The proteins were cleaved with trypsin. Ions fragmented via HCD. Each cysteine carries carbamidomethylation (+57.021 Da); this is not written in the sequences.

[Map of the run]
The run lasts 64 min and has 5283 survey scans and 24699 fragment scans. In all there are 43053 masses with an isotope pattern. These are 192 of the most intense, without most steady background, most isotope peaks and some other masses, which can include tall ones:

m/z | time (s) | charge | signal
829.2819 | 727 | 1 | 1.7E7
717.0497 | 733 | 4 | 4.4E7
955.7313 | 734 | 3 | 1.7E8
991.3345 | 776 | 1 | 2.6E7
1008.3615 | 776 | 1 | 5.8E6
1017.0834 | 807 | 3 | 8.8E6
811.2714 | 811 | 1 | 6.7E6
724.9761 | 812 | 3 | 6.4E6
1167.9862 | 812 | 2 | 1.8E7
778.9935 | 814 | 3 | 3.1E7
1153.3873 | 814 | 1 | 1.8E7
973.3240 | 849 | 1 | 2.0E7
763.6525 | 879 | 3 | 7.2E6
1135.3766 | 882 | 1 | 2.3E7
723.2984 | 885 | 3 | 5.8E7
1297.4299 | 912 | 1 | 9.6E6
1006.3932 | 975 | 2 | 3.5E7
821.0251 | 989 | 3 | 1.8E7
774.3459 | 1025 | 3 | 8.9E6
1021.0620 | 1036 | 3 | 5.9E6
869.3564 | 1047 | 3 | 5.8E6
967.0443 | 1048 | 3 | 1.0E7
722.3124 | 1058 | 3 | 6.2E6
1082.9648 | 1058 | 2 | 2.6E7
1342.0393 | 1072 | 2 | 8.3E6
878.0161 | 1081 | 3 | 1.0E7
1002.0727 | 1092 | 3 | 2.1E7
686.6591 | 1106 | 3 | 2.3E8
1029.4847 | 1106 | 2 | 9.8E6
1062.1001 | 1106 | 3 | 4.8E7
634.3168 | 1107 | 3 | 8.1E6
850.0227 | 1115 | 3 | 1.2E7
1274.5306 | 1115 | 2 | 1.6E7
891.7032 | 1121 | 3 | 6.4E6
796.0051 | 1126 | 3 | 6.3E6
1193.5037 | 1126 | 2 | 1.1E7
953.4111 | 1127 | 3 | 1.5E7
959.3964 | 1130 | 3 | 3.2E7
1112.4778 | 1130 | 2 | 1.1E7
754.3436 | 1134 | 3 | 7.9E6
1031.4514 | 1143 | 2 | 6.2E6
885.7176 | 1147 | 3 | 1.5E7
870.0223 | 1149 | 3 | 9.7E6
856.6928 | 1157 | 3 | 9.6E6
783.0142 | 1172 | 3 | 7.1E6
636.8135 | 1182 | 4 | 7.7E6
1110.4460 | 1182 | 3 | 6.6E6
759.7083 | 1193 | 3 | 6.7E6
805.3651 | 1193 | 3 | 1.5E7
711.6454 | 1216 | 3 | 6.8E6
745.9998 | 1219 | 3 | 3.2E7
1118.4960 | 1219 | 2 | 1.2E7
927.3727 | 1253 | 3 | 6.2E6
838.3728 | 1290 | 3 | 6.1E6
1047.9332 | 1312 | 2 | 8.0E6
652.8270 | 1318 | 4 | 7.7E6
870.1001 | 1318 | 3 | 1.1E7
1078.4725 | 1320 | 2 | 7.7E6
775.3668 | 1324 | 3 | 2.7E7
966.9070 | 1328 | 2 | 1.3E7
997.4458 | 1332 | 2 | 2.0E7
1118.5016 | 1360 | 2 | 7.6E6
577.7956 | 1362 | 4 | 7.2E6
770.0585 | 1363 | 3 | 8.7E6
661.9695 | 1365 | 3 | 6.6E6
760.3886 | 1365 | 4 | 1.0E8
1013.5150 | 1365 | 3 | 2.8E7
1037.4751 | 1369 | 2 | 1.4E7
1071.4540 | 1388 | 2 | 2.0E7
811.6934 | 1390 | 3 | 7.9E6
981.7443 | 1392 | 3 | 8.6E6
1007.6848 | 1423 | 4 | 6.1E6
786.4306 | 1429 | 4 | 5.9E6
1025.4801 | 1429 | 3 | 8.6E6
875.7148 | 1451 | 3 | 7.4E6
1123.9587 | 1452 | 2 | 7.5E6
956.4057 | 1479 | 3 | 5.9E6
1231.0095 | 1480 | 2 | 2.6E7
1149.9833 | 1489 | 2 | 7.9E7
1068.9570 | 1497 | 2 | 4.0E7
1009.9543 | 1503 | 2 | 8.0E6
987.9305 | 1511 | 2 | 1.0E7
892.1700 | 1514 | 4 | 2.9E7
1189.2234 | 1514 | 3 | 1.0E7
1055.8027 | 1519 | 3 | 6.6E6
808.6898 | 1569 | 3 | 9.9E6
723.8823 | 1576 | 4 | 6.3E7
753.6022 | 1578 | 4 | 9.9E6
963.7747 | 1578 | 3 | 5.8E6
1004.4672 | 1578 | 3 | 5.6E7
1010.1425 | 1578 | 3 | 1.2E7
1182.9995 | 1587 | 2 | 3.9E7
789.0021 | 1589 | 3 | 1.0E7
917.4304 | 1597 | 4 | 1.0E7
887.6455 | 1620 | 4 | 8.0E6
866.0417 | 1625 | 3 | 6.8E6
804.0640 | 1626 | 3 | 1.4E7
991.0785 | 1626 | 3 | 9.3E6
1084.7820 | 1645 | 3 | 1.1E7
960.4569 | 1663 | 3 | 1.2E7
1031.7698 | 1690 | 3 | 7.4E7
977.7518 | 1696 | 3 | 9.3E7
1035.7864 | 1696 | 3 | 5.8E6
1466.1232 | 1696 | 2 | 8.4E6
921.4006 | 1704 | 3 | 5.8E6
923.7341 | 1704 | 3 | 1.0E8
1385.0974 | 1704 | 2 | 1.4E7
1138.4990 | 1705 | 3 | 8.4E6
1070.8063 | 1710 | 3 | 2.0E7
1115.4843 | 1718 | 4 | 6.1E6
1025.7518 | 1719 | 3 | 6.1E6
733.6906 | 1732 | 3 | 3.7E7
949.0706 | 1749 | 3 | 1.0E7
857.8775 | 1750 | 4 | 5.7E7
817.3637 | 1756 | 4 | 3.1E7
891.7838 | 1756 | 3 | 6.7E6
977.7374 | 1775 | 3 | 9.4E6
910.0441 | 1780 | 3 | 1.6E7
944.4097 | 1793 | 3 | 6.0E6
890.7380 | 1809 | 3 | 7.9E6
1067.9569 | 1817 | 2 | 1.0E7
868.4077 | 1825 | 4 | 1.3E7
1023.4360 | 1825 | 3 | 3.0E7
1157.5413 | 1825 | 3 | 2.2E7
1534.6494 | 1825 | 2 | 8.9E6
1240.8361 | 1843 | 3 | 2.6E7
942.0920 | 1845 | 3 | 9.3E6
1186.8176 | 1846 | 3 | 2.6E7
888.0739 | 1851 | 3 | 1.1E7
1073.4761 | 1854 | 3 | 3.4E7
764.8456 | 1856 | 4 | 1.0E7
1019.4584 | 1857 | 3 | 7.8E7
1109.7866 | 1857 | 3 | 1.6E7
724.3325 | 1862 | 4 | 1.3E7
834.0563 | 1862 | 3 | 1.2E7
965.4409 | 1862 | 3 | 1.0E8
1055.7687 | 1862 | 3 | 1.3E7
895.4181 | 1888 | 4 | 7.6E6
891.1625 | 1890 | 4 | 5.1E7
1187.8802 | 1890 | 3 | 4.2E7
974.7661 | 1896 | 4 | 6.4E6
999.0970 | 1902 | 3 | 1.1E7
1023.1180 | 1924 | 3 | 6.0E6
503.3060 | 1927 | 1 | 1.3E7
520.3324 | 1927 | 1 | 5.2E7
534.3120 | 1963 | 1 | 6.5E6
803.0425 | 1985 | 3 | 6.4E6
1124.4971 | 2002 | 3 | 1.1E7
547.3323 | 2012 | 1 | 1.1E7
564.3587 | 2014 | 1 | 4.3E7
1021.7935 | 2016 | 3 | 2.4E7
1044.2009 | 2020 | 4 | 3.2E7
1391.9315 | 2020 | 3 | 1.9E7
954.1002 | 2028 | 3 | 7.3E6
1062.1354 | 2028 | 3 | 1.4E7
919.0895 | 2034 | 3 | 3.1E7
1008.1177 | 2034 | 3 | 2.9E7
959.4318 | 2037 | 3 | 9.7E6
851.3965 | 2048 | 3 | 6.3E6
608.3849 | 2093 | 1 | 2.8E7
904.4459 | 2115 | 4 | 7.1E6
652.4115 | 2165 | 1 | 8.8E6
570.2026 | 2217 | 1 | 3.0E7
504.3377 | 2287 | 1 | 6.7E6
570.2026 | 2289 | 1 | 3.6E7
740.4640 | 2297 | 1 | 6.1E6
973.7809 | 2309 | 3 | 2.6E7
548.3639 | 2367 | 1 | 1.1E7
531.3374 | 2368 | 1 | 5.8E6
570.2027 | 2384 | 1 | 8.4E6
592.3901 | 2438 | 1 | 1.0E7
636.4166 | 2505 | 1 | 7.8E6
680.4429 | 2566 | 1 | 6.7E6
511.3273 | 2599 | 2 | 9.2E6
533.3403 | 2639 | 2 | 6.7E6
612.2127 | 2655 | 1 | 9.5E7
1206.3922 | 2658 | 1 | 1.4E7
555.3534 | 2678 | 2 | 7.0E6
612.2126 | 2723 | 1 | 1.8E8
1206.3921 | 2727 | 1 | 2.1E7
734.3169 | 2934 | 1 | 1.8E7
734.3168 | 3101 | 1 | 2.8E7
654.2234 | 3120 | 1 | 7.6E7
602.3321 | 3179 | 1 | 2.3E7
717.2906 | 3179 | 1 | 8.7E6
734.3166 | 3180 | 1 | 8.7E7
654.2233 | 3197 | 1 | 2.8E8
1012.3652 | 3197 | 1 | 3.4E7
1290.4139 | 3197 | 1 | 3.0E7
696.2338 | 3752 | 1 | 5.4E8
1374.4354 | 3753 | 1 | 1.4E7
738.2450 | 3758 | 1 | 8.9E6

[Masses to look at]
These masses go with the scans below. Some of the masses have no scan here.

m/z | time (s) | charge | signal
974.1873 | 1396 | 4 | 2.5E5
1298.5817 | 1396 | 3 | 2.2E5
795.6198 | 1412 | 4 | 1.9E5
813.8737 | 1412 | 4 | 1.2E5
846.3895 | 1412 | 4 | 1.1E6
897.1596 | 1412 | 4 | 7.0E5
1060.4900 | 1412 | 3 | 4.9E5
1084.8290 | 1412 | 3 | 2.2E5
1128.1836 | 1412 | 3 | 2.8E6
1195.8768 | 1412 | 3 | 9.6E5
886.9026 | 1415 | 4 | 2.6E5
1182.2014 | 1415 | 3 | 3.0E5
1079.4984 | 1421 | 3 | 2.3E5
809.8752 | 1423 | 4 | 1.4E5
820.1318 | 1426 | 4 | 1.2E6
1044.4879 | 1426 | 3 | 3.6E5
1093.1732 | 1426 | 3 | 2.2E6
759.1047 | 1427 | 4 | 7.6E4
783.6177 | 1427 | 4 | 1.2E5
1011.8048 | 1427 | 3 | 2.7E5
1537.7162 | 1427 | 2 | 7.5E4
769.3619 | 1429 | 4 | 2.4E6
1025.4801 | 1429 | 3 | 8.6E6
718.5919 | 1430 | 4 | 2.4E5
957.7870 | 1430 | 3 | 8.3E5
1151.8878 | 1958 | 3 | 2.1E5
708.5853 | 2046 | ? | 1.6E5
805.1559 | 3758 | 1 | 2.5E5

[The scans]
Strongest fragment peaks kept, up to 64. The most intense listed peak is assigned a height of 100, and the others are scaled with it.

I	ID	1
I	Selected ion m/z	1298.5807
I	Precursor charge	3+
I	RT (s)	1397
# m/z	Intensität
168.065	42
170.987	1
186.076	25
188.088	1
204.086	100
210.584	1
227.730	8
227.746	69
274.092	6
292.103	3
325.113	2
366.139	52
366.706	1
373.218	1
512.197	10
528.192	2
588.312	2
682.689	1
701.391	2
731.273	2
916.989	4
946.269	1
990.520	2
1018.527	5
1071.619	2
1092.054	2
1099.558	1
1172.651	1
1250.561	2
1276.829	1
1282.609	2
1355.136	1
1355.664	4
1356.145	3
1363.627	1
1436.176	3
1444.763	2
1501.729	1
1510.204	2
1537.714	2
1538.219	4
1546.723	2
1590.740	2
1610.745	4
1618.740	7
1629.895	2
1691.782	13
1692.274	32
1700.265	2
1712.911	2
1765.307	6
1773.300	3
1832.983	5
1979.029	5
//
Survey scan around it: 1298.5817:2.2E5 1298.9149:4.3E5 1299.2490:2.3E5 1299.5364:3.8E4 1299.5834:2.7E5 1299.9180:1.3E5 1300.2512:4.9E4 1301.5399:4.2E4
Annotated peaks: 373.22 (y3 +PTR) | 588.31 (y5 +TN) | 701.39 (y6 +I) | 1071.62 (y10) | 1172.65 (y11 +T) | 1444.76 (y14 +ANS) | 168.07 (ox HexNAc-2H2O) | 186.08 (ox HexNAc-H2O) | 204.09 (ox HexNAc) | 274.09 (ox NeuAc-H2O) | 292.10 (ox NeuAc) | 366.14 (ox HexHexNAc) | 512.20 (ox HexHexNAcFuc) | 528.19 (ox Hex2HexNAc) | 916.99 (Y1++) | 1018.53 (Y2++) | 1099.56 (Y3++) | 1629.90 (Y0) | 1832.98 (Y1) | 1979.03 (Y1+Fuc)
Likeliest peptide: GKAN[+2262.8143]STGTLVITNPTR selected as M+1
Confidence in the match: strong

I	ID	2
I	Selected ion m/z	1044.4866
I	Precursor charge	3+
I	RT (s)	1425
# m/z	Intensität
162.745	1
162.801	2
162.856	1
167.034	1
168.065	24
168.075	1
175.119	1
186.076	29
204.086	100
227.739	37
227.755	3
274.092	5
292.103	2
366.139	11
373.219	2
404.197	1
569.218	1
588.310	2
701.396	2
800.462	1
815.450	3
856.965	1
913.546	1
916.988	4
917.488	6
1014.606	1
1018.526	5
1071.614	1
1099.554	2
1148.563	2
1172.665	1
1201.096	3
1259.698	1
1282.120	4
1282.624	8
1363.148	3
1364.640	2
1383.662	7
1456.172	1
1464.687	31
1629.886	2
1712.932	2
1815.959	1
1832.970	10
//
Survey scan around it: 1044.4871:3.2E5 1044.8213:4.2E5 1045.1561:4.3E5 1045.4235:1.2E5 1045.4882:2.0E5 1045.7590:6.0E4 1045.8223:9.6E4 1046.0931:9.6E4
Annotated peaks: 175.12 (y1 +R) | 373.22 (y3 +PT) | 588.31 (y5 +TN) | 701.40 (y6 +I) | 800.46 (y7 +V) | 913.55 (y8 +L) | 1071.61 (y10 +GT) | 1172.67 (y11 +T) | 1259.70 (y12 +S) | 168.07 (ox HexNAc-2H2O) | 186.08 (ox HexNAc-H2O) | 204.09 (ox HexNAc) | 366.14 (ox HexHexNAc) | 815.45 (Y0++) | 916.99 (Y1++) | 1018.53 (Y2++) | 1099.55 (Y3++) | 1629.89 (Y0) | 1832.97 (Y1) | 917.49 (Y1++ iso1)
Likeliest peptide: GKANSTGTLVITNPTR with an N-glycan of about 1502 Da, composition not settled
Confidence in the match: strong

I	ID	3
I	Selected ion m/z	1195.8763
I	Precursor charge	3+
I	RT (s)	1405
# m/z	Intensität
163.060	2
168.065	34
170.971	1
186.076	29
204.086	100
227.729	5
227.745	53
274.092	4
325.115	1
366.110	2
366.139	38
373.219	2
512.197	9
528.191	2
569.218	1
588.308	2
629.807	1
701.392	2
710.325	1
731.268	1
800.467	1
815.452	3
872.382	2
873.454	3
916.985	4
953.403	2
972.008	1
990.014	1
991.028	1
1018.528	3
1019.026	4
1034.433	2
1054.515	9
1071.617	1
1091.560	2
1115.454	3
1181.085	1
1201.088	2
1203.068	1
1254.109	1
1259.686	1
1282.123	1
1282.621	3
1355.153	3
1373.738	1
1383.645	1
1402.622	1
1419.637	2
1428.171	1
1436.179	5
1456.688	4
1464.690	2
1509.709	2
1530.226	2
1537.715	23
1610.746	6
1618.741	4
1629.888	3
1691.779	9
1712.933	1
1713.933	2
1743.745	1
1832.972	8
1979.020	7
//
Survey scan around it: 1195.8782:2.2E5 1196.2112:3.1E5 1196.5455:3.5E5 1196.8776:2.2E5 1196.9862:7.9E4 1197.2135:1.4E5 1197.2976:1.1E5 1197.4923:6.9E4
Annotated peaks: 373.22 (y3 +PTR) | 588.31 (y5 +TN) | 701.39 (y6 +I) | 800.47 (y7 +V) | 1071.62 (y10 +GTL) | 1259.69 (y12 +ST) | 1373.74 (y13 +N) | 168.07 (ox HexNAc-2H2O) | 186.08 (ox HexNAc-H2O) | 204.09 (ox HexNAc) | 366.14 (ox HexHexNAc) | 512.20 (ox HexHexNAcFuc) | 528.19 (ox Hex2HexNAc) | 815.45 (Y0++) | 916.99 (Y1++) | 990.01 (Y1+Fuc++) | 1018.53 (Y2++) | 1091.56 (Y2+Fuc++) | 1629.89 (Y0) | 1832.97 (Y1) | 1979.02 (Y1+Fuc) | 1019.03 (Y2++ iso1)
Likeliest peptide: GKANSTGTLVITNPTR plus an N-glycan near 1956 Da; its composition is open
Confidence in the match: strong

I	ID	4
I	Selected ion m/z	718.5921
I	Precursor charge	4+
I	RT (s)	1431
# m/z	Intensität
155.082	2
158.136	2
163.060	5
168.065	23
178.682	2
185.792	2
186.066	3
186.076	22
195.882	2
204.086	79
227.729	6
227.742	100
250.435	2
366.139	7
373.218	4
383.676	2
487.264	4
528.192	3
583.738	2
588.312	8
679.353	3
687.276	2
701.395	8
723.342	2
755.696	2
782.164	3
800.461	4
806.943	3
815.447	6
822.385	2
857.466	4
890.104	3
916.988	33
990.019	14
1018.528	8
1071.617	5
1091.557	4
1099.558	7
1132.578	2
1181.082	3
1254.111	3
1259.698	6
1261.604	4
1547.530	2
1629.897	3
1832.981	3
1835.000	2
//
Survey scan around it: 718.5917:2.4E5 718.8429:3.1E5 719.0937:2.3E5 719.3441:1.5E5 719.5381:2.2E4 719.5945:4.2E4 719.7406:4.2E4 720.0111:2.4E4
Annotated peaks: 373.22 (y3 +PTR) | 487.26 (y4 +N) | 588.31 (y5 +T) | 701.40 (y6 +I) | 800.46 (y7 +V) | 1071.62 (y10 +GTL) | 1259.70 (y12 +ST) | 168.07 (ox HexNAc-2H2O) | 186.08 (ox HexNAc-H2O) | 204.09 (ox HexNAc) | 366.14 (ox HexHexNAc) | 528.19 (ox Hex2HexNAc) | 679.35 (Y2+++) | 815.45 (Y0++) | 916.99 (Y1++) | 990.02 (Y1+Fuc++) | 1018.53 (Y2++) | 1091.56 (Y2+Fuc++) | 1099.56 (Y3++) | 1261.60 (Y5++) | 1629.90 (Y0) | 1832.98 (Y1)
Likeliest peptide: GKAN[+1241.4545]STGTLVITNPTR
Confidence in the match: strong

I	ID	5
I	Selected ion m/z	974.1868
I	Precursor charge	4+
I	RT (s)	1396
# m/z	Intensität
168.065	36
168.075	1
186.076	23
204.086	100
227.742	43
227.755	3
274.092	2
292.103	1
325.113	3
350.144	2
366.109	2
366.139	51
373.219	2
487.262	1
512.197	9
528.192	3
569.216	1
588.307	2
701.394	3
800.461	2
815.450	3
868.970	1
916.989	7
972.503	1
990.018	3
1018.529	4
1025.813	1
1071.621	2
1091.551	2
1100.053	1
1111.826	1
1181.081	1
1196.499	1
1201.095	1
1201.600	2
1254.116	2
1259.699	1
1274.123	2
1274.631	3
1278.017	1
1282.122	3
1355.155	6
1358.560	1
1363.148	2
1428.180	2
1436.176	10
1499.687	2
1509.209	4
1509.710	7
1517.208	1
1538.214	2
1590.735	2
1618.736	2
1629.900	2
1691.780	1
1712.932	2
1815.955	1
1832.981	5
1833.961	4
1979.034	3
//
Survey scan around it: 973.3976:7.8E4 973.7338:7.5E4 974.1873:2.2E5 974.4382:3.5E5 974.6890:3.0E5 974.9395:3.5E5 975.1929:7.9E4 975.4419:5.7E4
Annotated peaks: 373.22 (y3 +PTR) | 487.26 (y4 +N) | 588.31 (y5 +T) | 701.39 (y6 +I) | 800.46 (y7 +V) | 1071.62 (y10 +GTL) | 1259.70 (y12 +ST) | 168.07 (ox HexNAc-2H2O) | 186.08 (ox HexNAc-H2O) | 204.09 (ox HexNAc) | 274.09 (ox NeuAc-H2O) | 292.10 (ox NeuAc) | 366.14 (ox HexHexNAc) | 512.20 (ox HexHexNAcFuc) | 528.19 (ox Hex2HexNAc) | 815.45 (Y0++) | 916.99 (Y1++) | 990.02 (Y1+Fuc++) | 1018.53 (Y2++) | 1091.55 (Y2+Fuc++) | 1629.90 (Y0) | 1832.98 (Y1) | 1979.03 (Y1+Fuc)
Likeliest peptide: GKAN[+2262.8143]STGTLVITNPTR selected as M+1
Confidence in the match: strong

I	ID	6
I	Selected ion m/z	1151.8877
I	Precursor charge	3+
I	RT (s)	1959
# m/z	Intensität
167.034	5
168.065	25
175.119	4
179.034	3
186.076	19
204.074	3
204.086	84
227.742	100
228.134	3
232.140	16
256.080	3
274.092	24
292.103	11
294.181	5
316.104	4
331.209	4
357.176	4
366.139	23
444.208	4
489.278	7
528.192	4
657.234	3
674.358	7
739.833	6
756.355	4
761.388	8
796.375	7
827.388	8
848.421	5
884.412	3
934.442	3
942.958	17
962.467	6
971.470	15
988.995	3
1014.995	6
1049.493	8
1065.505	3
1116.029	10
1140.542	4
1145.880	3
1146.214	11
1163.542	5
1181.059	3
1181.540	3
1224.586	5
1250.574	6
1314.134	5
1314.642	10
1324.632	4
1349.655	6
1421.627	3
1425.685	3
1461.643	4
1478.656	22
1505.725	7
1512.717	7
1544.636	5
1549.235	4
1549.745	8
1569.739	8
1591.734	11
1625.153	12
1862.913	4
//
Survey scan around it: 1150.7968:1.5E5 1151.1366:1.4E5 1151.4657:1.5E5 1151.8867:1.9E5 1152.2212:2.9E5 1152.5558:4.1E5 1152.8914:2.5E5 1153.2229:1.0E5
Annotated peaks: 175.12 (y1 +R) | 232.14 (y2 +G) | 331.21 (y3 +V) | 489.28 (y5 +GT) | 674.36 (y8 +GGA) | 761.39 (y9 +S) | 848.42 (y10 +S) | 962.47 (y11 +N) | 1049.49 (y12 +S) | 1163.54 (y13 +N) | 1250.57 (y14 +S) | 1421.63 (y16 +GN) | 1478.66 (y17 +G) | 739.83 (y17++) | 1591.73 (y18 +L) | 796.38 (y18++) | 942.96 (y21++ +PPV) | 971.47 (y22++ +G) | 1015.00 (y23++ +S) | 1065.51 (y24++ +T) | 1116.03 (y25++ +T) | 1314.13 (y29++) | 1349.66 (y30++ +A) | 1505.73 (y33++ +PSQ) | 1549.24 (y34++ +S) | 228.13 (b3 +GAV) | 357.18 (b4 +E) | 444.21 (b5 +S) | 756.36 (b8 +PSQ) | 827.39 (b9 +A) | 884.41 (b10 +G) | 1324.63 (b14) | 1425.69 (b15 +T) | 1512.72 (b16 +S) | 1569.74 (b17 +G) | 1862.91 (b20 +PPV) | 1461.64 (y17-NH3) | 934.44 (y21-NH3++) | 1145.88 (precursor-H2O+++) | 1146.21 (precursor-NH3+++) | 294.18 (internal PPV) | 1314.64 (y29++ iso1) | 1549.75 (y34++ iso1)
Likeliest peptide: GAVESPSQAGPLETTSGPPVLGGNSNSNSSGGAGTVGR
Confidence in the match: very strong

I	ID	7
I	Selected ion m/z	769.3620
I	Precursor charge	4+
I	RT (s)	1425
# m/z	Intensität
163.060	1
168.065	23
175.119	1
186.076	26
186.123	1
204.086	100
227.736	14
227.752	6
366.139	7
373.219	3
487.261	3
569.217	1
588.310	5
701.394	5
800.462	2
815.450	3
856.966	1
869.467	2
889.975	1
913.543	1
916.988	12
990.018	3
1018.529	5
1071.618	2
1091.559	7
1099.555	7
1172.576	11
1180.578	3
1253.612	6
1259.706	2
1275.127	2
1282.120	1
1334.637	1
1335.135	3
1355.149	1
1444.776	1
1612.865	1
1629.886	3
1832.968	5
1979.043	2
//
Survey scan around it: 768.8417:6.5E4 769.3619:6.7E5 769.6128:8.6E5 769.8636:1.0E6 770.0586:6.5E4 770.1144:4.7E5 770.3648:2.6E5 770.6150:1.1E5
Annotated peaks: 175.12 (y1 +R) | 373.22 (y3 +PT) | 487.26 (y4 +N) | 588.31 (y5 +T) | 701.39 (y6 +I) | 800.46 (y7 +V) | 913.54 (y8 +L) | 1071.62 (y10 +GT) | 1444.78 (y14) | 186.12 (b2 +GK) | 168.07 (ox HexNAc-2H2O) | 186.08 (ox HexNAc-H2O) | 204.09 (ox HexNAc) | 366.14 (ox HexHexNAc) | 815.45 (Y0++) | 916.99 (Y1++) | 990.02 (Y1+Fuc++) | 1018.53 (Y2++) | 1091.56 (Y2+Fuc++) | 1099.56 (Y3++) | 1180.58 (Y4++) | 1629.89 (Y0) | 1832.97 (Y1) | 1979.04 (Y1+Fuc)
Likeliest peptide: GKAN[+1444.5339]STGTLVITNPTR
Confidence in the match: strong

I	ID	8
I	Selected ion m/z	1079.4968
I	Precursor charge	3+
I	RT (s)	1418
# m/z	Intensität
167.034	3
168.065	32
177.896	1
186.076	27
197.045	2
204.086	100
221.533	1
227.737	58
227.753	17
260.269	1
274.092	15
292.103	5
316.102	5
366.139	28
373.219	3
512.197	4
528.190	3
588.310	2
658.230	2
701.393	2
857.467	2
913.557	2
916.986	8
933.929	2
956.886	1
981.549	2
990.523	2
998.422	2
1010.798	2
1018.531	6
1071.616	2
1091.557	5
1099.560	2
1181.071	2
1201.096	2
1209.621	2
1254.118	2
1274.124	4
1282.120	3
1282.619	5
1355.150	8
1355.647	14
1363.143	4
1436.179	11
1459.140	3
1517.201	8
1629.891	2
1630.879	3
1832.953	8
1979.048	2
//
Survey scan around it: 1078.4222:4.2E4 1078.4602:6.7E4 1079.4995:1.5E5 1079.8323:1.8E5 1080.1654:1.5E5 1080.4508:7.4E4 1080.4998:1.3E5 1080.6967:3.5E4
Annotated peaks: 373.22 (y3 +PTR) | 588.31 (y5 +TN) | 701.39 (y6 +I) | 1071.62 (y10) | 168.07 (ox HexNAc-2H2O) | 186.08 (ox HexNAc-H2O) | 204.09 (ox HexNAc) | 366.14 (ox HexHexNAc) | 512.20 (ox HexHexNAcFuc) | 528.19 (ox Hex2HexNAc) | 916.99 (Y1++) | 1018.53 (Y2++) | 1091.56 (Y2+Fuc++) | 1099.56 (Y3++) | 1629.89 (Y0)
Likeliest peptide: GKANSTGTLVITNPTR, glycosylated (about 1607 Da of glycan, composition uncertain)
Confidence in the match: strong

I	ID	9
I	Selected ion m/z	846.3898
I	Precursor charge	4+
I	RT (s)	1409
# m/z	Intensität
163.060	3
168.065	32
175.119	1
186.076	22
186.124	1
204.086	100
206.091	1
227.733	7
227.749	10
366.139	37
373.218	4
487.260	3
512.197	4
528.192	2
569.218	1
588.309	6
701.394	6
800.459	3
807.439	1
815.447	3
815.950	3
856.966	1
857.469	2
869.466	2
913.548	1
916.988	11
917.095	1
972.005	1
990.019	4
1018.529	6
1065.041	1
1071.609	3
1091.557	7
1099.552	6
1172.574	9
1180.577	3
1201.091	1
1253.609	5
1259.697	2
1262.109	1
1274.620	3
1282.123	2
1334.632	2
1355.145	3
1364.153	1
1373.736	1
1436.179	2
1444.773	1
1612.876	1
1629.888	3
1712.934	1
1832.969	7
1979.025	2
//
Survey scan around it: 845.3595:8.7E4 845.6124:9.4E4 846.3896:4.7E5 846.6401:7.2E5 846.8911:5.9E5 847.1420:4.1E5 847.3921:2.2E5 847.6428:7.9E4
Annotated peaks: 175.12 (y1 +R) | 373.22 (y3 +PT) | 487.26 (y4 +N) | 588.31 (y5 +T) | 701.39 (y6 +I) | 800.46 (y7 +V) | 913.55 (y8 +L) | 1071.61 (y10 +GT) | 1259.70 (y12 +ST) | 1373.74 (y13 +N) | 1444.77 (y14 +A) | 186.12 (b2 +GK) | 168.07 (ox HexNAc-2H2O) | 186.08 (ox HexNAc-H2O) | 204.09 (ox HexNAc) | 366.14 (ox HexHexNAc) | 512.20 (ox HexHexNAcFuc) | 528.19 (ox Hex2HexNAc) | 815.45 (Y0++) | 916.99 (Y1++) | 990.02 (Y1+Fuc++) | 1018.53 (Y2++) | 1091.56 (Y2+Fuc++) | 1099.55 (Y3++) | 1180.58 (Y4++) | 1629.89 (Y0) | 1832.97 (Y1) | 1979.03 (Y1+Fuc) | 815.95 (Y0++ iso1)
Likeliest peptide: GKANSTGTLVITNPTR, glycosylated (about 1753 Da of glycan, composition uncertain)
Confidence in the match: strong

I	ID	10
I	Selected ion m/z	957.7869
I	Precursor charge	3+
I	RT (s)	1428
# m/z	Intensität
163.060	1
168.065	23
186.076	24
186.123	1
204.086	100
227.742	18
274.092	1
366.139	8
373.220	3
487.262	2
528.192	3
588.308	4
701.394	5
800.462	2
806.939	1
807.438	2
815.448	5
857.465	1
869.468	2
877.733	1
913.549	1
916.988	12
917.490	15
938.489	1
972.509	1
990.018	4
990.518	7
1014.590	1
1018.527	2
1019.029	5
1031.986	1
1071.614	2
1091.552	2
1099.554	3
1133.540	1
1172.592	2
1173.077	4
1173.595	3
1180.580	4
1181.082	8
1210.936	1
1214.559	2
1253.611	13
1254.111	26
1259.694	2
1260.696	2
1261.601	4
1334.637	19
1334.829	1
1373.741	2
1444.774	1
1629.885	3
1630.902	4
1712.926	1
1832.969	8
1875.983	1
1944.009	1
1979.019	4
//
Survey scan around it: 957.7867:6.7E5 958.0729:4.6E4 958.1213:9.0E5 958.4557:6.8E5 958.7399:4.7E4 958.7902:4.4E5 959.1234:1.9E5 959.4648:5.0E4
Annotated peaks: 373.22 (y3 +PTR) | 487.26 (y4 +N) | 588.31 (y5 +T) | 701.39 (y6 +I) | 800.46 (y7 +V) | 913.55 (y8 +L) | 1014.59 (y9 +T) | 1071.61 (y10 +G) | 1259.69 (y12 +ST) | 1373.74 (y13 +N) | 1444.77 (y14 +A) | 186.12 (b2 +GK) | 168.07 (ox HexNAc-2H2O) | 186.08 (ox HexNAc-H2O) | 204.09 (ox HexNAc) | 366.14 (ox HexHexNAc) | 528.19 (ox Hex2HexNAc) | 815.45 (Y0++) | 916.99 (Y1++) | 990.02 (Y1+Fuc++) | 1018.53 (Y2++) | 1091.55 (Y2+Fuc++) | 1099.55 (Y3++) | 1180.58 (Y4++) | 1261.60 (Y5++) | 1629.89 (Y0) | 1832.97 (Y1) | 1979.02 (Y1+Fuc) | 917.49 (Y1++ iso1) | 990.52 (Y1+Fuc++ iso1) | 1019.03 (Y2++ iso1) | 1181.08 (Y4++ iso1) | 1260.70 (y12 iso1) | 1630.90 (Y0 iso1)
Likeliest peptide: GKAN[+1241.4545]STGTLVITNPTR
Confidence in the match: strong

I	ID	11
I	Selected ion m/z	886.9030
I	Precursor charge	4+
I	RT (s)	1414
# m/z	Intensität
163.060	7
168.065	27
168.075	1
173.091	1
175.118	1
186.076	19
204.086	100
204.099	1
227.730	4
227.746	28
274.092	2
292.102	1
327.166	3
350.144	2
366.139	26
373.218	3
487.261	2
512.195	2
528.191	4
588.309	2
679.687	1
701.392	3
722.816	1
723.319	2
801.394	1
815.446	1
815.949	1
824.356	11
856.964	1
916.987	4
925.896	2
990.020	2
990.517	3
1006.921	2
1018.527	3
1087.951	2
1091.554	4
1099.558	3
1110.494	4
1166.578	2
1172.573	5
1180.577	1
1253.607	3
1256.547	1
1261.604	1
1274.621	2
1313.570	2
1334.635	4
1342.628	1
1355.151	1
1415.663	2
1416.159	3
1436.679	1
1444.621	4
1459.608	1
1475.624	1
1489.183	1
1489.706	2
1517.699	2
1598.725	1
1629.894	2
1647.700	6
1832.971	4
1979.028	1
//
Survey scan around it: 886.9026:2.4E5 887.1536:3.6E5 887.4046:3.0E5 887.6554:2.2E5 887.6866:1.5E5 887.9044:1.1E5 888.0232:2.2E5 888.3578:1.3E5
Annotated peaks: 175.12 (y1 +R) | 373.22 (y3 +PT) | 487.26 (y4 +N) | 588.31 (y5 +T) | 701.39 (y6 +I) | 168.07 (ox HexNAc-2H2O) | 186.08 (ox HexNAc-H2O) | 204.09 (ox HexNAc) | 366.14 (ox HexHexNAc) | 512.20 (ox HexHexNAcFuc) | 528.19 (ox Hex2HexNAc) | 815.45 (Y0++) | 916.99 (Y1++) | 990.02 (Y1+Fuc++) | 1018.53 (Y2++) | 1091.55 (Y2+Fuc++) | 1099.56 (Y3++) | 1180.58 (Y4++) | 1261.60 (Y5++) | 1629.89 (Y0) | 1832.97 (Y1) | 1979.03 (Y1+Fuc) | 815.95 (Y0++ iso1) | 990.52 (Y1+Fuc++ iso1)
Likeliest peptide: GKANSTGTLVITNPTR with an N-glycan of about 1915 Da, composition not settled
Confidence in the match: strong

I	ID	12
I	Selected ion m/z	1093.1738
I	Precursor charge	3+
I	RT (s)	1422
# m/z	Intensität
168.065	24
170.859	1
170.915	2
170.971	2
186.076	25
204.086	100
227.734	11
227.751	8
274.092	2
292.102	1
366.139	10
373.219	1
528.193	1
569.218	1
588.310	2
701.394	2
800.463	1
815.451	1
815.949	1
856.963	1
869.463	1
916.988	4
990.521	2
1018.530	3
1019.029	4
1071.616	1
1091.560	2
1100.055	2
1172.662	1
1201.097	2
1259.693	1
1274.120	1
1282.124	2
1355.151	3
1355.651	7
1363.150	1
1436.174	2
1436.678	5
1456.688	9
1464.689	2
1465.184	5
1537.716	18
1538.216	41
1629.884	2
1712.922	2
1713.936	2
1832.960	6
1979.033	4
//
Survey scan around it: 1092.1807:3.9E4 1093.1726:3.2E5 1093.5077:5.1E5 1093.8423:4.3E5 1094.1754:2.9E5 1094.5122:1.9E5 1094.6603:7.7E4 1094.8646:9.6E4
Annotated peaks: 373.22 (y3 +PTR) | 588.31 (y5 +TN) | 701.39 (y6 +I) | 800.46 (y7 +V) | 1071.62 (y10 +GTL) | 1172.66 (y11 +T) | 1259.69 (y12 +S) | 168.07 (ox HexNAc-2H2O) | 186.08 (ox HexNAc-H2O) | 204.09 (ox HexNAc) | 366.14 (ox HexHexNAc) | 528.19 (ox Hex2HexNAc) | 815.45 (Y0++) | 916.99 (Y1++) | 1018.53 (Y2++) | 1091.56 (Y2+Fuc++) | 1629.88 (Y0) | 1832.96 (Y1) | 1979.03 (Y1+Fuc) | 815.95 (Y0++ iso1) | 1019.03 (Y2++ iso1)
Likeliest peptide: GKANSTGTLVITNPTR carrying about 1648 Da of N-glycan of unsettled composition
Confidence in the match: strong

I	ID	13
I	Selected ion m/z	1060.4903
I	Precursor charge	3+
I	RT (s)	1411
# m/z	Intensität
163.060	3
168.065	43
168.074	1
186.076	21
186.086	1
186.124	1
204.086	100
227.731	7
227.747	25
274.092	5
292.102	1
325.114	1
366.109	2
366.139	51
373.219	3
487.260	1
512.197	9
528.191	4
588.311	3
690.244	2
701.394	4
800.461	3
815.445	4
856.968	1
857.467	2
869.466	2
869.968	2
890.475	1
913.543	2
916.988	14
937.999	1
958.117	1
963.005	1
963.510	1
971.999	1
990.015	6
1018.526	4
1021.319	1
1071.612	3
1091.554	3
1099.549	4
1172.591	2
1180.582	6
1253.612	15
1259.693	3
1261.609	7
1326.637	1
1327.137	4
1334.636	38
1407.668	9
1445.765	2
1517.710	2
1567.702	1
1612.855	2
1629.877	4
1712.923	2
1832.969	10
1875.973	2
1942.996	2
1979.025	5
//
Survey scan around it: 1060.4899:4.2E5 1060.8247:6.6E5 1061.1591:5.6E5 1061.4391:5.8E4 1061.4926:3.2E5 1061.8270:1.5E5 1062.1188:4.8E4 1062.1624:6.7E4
Annotated peaks: 373.22 (y3 +PTR) | 487.26 (y4 +N) | 588.31 (y5 +T) | 701.39 (y6 +I) | 800.46 (y7 +V) | 913.54 (y8 +L) | 1071.61 (y10 +GT) | 1259.69 (y12 +ST) | 186.12 (b2 +GK) | 168.07 (ox HexNAc-2H2O) | 186.08 (ox HexNAc-H2O) | 204.09 (ox HexNAc) | 366.14 (ox HexHexNAc) | 512.20 (ox HexHexNAcFuc) | 528.19 (ox Hex2HexNAc) | 815.45 (Y0++) | 916.99 (Y1++) | 990.02 (Y1+Fuc++) | 1018.53 (Y2++) | 1091.55 (Y2+Fuc++) | 1099.55 (Y3++) | 1180.58 (Y4++) | 1261.61 (Y5++) | 1629.88 (Y0) | 1832.97 (Y1) | 1979.03 (Y1+Fuc) | 186.09 (internal AN)
Likeliest peptide: GKANSTGTLVITNPTR with an N-glycan of about 1550 Da, composition not settled
Confidence in the match: strong

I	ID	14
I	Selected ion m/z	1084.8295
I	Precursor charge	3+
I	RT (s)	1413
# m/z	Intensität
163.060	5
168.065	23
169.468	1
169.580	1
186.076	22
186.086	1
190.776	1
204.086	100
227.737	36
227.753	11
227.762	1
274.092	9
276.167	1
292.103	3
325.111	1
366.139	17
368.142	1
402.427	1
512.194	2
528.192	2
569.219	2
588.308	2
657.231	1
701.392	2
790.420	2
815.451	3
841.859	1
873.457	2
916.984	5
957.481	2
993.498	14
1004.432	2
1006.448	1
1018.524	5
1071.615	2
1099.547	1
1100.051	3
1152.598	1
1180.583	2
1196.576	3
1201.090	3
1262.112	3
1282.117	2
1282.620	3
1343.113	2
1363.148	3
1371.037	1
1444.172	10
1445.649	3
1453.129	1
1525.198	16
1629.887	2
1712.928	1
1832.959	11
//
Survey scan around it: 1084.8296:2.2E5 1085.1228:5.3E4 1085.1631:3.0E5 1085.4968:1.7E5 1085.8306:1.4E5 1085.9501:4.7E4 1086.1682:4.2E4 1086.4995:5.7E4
Annotated peaks: 276.17 (y2 +TR) | 588.31 (y5 +TNP) | 701.39 (y6 +I) | 1071.62 (y10) | 168.07 (ox HexNAc-2H2O) | 186.08 (ox HexNAc-H2O) | 204.09 (ox HexNAc) | 366.14 (ox HexHexNAc) | 528.19 (ox Hex2HexNAc) | 815.45 (Y0++) | 916.98 (Y1++) | 1018.52 (Y2++) | 1099.55 (Y3++) | 1180.58 (Y4++) | 1629.89 (Y0) | 1832.96 (Y1) | 186.09 (internal AN) | 1100.05 (Y3++ iso1)
Likeliest peptide: GKANSTGTLVITNPTR with an N-glycan of about 1623 Da, composition not settled
Confidence in the match: strong

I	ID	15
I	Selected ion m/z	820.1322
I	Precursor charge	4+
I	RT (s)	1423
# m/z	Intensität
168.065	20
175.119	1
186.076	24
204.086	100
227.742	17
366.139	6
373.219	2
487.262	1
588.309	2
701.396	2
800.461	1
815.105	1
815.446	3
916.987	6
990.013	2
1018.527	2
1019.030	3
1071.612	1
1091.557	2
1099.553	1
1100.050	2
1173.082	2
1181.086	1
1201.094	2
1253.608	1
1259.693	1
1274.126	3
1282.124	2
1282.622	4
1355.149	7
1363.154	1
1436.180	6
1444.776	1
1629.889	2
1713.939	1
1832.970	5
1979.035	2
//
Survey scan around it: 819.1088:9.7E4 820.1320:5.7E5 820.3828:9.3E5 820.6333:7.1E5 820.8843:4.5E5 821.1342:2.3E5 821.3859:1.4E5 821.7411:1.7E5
Annotated peaks: 175.12 (y1 +R) | 373.22 (y3 +PT) | 487.26 (y4 +N) | 588.31 (y5 +T) | 701.40 (y6 +I) | 800.46 (y7 +V) | 1071.61 (y10 +GTL) | 1259.69 (y12 +ST) | 1444.78 (y14 +AN) | 168.07 (ox HexNAc-2H2O) | 186.08 (ox HexNAc-H2O) | 204.09 (ox HexNAc) | 366.14 (ox HexHexNAc) | 815.45 (Y0++) | 916.99 (Y1++) | 990.01 (Y1+Fuc++) | 1018.53 (Y2++) | 1091.56 (Y2+Fuc++) | 1099.55 (Y3++) | 1629.89 (Y0) | 1832.97 (Y1) | 1979.04 (Y1+Fuc) | 1019.03 (Y2++ iso1) | 1100.05 (Y3++ iso1)
Likeliest peptide: GKAN[+1647.6132]STGTLVITNPTR
Confidence in the match: strong

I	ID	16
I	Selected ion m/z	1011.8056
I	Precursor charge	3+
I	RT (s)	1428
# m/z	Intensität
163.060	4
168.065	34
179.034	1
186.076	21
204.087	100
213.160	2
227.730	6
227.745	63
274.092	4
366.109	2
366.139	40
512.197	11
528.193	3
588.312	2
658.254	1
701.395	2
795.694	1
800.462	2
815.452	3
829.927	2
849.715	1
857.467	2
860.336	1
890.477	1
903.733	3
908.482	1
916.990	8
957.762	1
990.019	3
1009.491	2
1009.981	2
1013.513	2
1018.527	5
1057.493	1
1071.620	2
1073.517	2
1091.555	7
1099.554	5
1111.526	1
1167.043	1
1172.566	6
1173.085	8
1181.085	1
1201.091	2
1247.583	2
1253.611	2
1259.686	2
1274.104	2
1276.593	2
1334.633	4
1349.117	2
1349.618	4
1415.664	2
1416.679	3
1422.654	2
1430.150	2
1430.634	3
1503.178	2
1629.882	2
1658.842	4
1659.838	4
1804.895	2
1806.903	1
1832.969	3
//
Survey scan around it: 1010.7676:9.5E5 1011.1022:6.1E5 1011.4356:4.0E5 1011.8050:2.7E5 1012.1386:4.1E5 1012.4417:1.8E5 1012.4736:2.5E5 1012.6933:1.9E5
Annotated peaks: 588.31 (y5) | 701.40 (y6 +I) | 800.46 (y7 +V) | 1071.62 (y10 +GTL) | 1259.69 (y12 +ST) | 168.07 (ox HexNAc-2H2O) | 186.08 (ox HexNAc-H2O) | 204.09 (ox HexNAc) | 366.14 (ox HexHexNAc) | 512.20 (ox HexHexNAcFuc) | 528.19 (ox Hex2HexNAc) | 815.45 (Y0++) | 916.99 (Y1++) | 990.02 (Y1+Fuc++) | 1018.53 (Y2++) | 1091.56 (Y2+Fuc++) | 1099.55 (Y3++) | 1629.88 (Y0) | 1832.97 (Y1) | 213.16 (internal LV)
Likeliest peptide: GKANSTGTLVITNPTR plus an N-glycan near 1404 Da; its composition is open
Confidence in the match: strong

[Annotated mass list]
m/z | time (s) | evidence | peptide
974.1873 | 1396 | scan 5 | GKAN[+2262.8143]STGTLVITNPTR selected as M+1
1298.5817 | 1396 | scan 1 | GKAN[+2262.8143]STGTLVITNPTR selected as M+1
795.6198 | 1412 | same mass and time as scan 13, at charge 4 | GKANSTGTLVITNPTR, glycosylated (about 1550 Da of glycan, composition uncertain)
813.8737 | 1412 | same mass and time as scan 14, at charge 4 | GKANSTGTLVITNPTR, glycosylated (about 1623 Da of glycan, composition uncertain)
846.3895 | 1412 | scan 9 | GKANSTGTLVITNPTR plus an N-glycan near 1753 Da; its composition is open
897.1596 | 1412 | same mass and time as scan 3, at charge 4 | GKANSTGTLVITNPTR with an N-glycan of about 1956 Da, composition not settled
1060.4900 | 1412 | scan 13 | GKANSTGTLVITNPTR, glycosylated (about 1550 Da of glycan, composition uncertain)
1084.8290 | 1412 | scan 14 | GKANSTGTLVITNPTR plus an N-glycan near 1623 Da; its composition is open
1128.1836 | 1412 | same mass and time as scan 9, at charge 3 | GKANSTGTLVITNPTR, glycosylated (about 1753 Da of glycan, composition uncertain)
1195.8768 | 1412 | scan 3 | GKANSTGTLVITNPTR plus an N-glycan near 1956 Da; its composition is open
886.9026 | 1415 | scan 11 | GKANSTGTLVITNPTR with an N-glycan of about 1915 Da, composition not settled
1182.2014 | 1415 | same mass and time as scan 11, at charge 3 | GKANSTGTLVITNPTR carrying about 1915 Da of N-glycan of unsettled composition
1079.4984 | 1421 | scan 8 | GKANSTGTLVITNPTR plus an N-glycan near 1607 Da; its composition is open
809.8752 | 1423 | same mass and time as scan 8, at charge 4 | GKANSTGTLVITNPTR plus an N-glycan near 1607 Da; its composition is open
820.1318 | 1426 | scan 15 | GKAN[+1647.6132]STGTLVITNPTR
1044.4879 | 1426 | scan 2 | GKANSTGTLVITNPTR carrying about 1502 Da of N-glycan of unsettled composition
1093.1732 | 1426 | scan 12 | GKANSTGTLVITNPTR with an N-glycan of about 1648 Da, composition not settled
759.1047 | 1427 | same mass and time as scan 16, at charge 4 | GKANSTGTLVITNPTR, glycosylated (about 1404 Da of glycan, composition uncertain)
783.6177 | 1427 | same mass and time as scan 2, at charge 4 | GKANSTGTLVITNPTR, glycosylated (about 1502 Da of glycan, composition uncertain)
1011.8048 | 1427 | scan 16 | GKANSTGTLVITNPTR, glycosylated (about 1404 Da of glycan, composition uncertain)
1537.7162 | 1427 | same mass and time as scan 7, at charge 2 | GKAN[+1444.5339]STGTLVITNPTR
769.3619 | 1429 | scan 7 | GKAN[+1444.5339]STGTLVITNPTR
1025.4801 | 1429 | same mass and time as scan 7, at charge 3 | GKAN[+1444.5339]STGTLVITNPTR
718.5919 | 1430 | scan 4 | GKAN[+1241.4545]STGTLVITNPTR
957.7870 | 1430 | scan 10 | GKAN[+1241.4545]STGTLVITNPTR
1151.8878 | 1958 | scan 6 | GAVESPSQAGPLETTSGPPVLGGNSNSNSSGGAGTVGR
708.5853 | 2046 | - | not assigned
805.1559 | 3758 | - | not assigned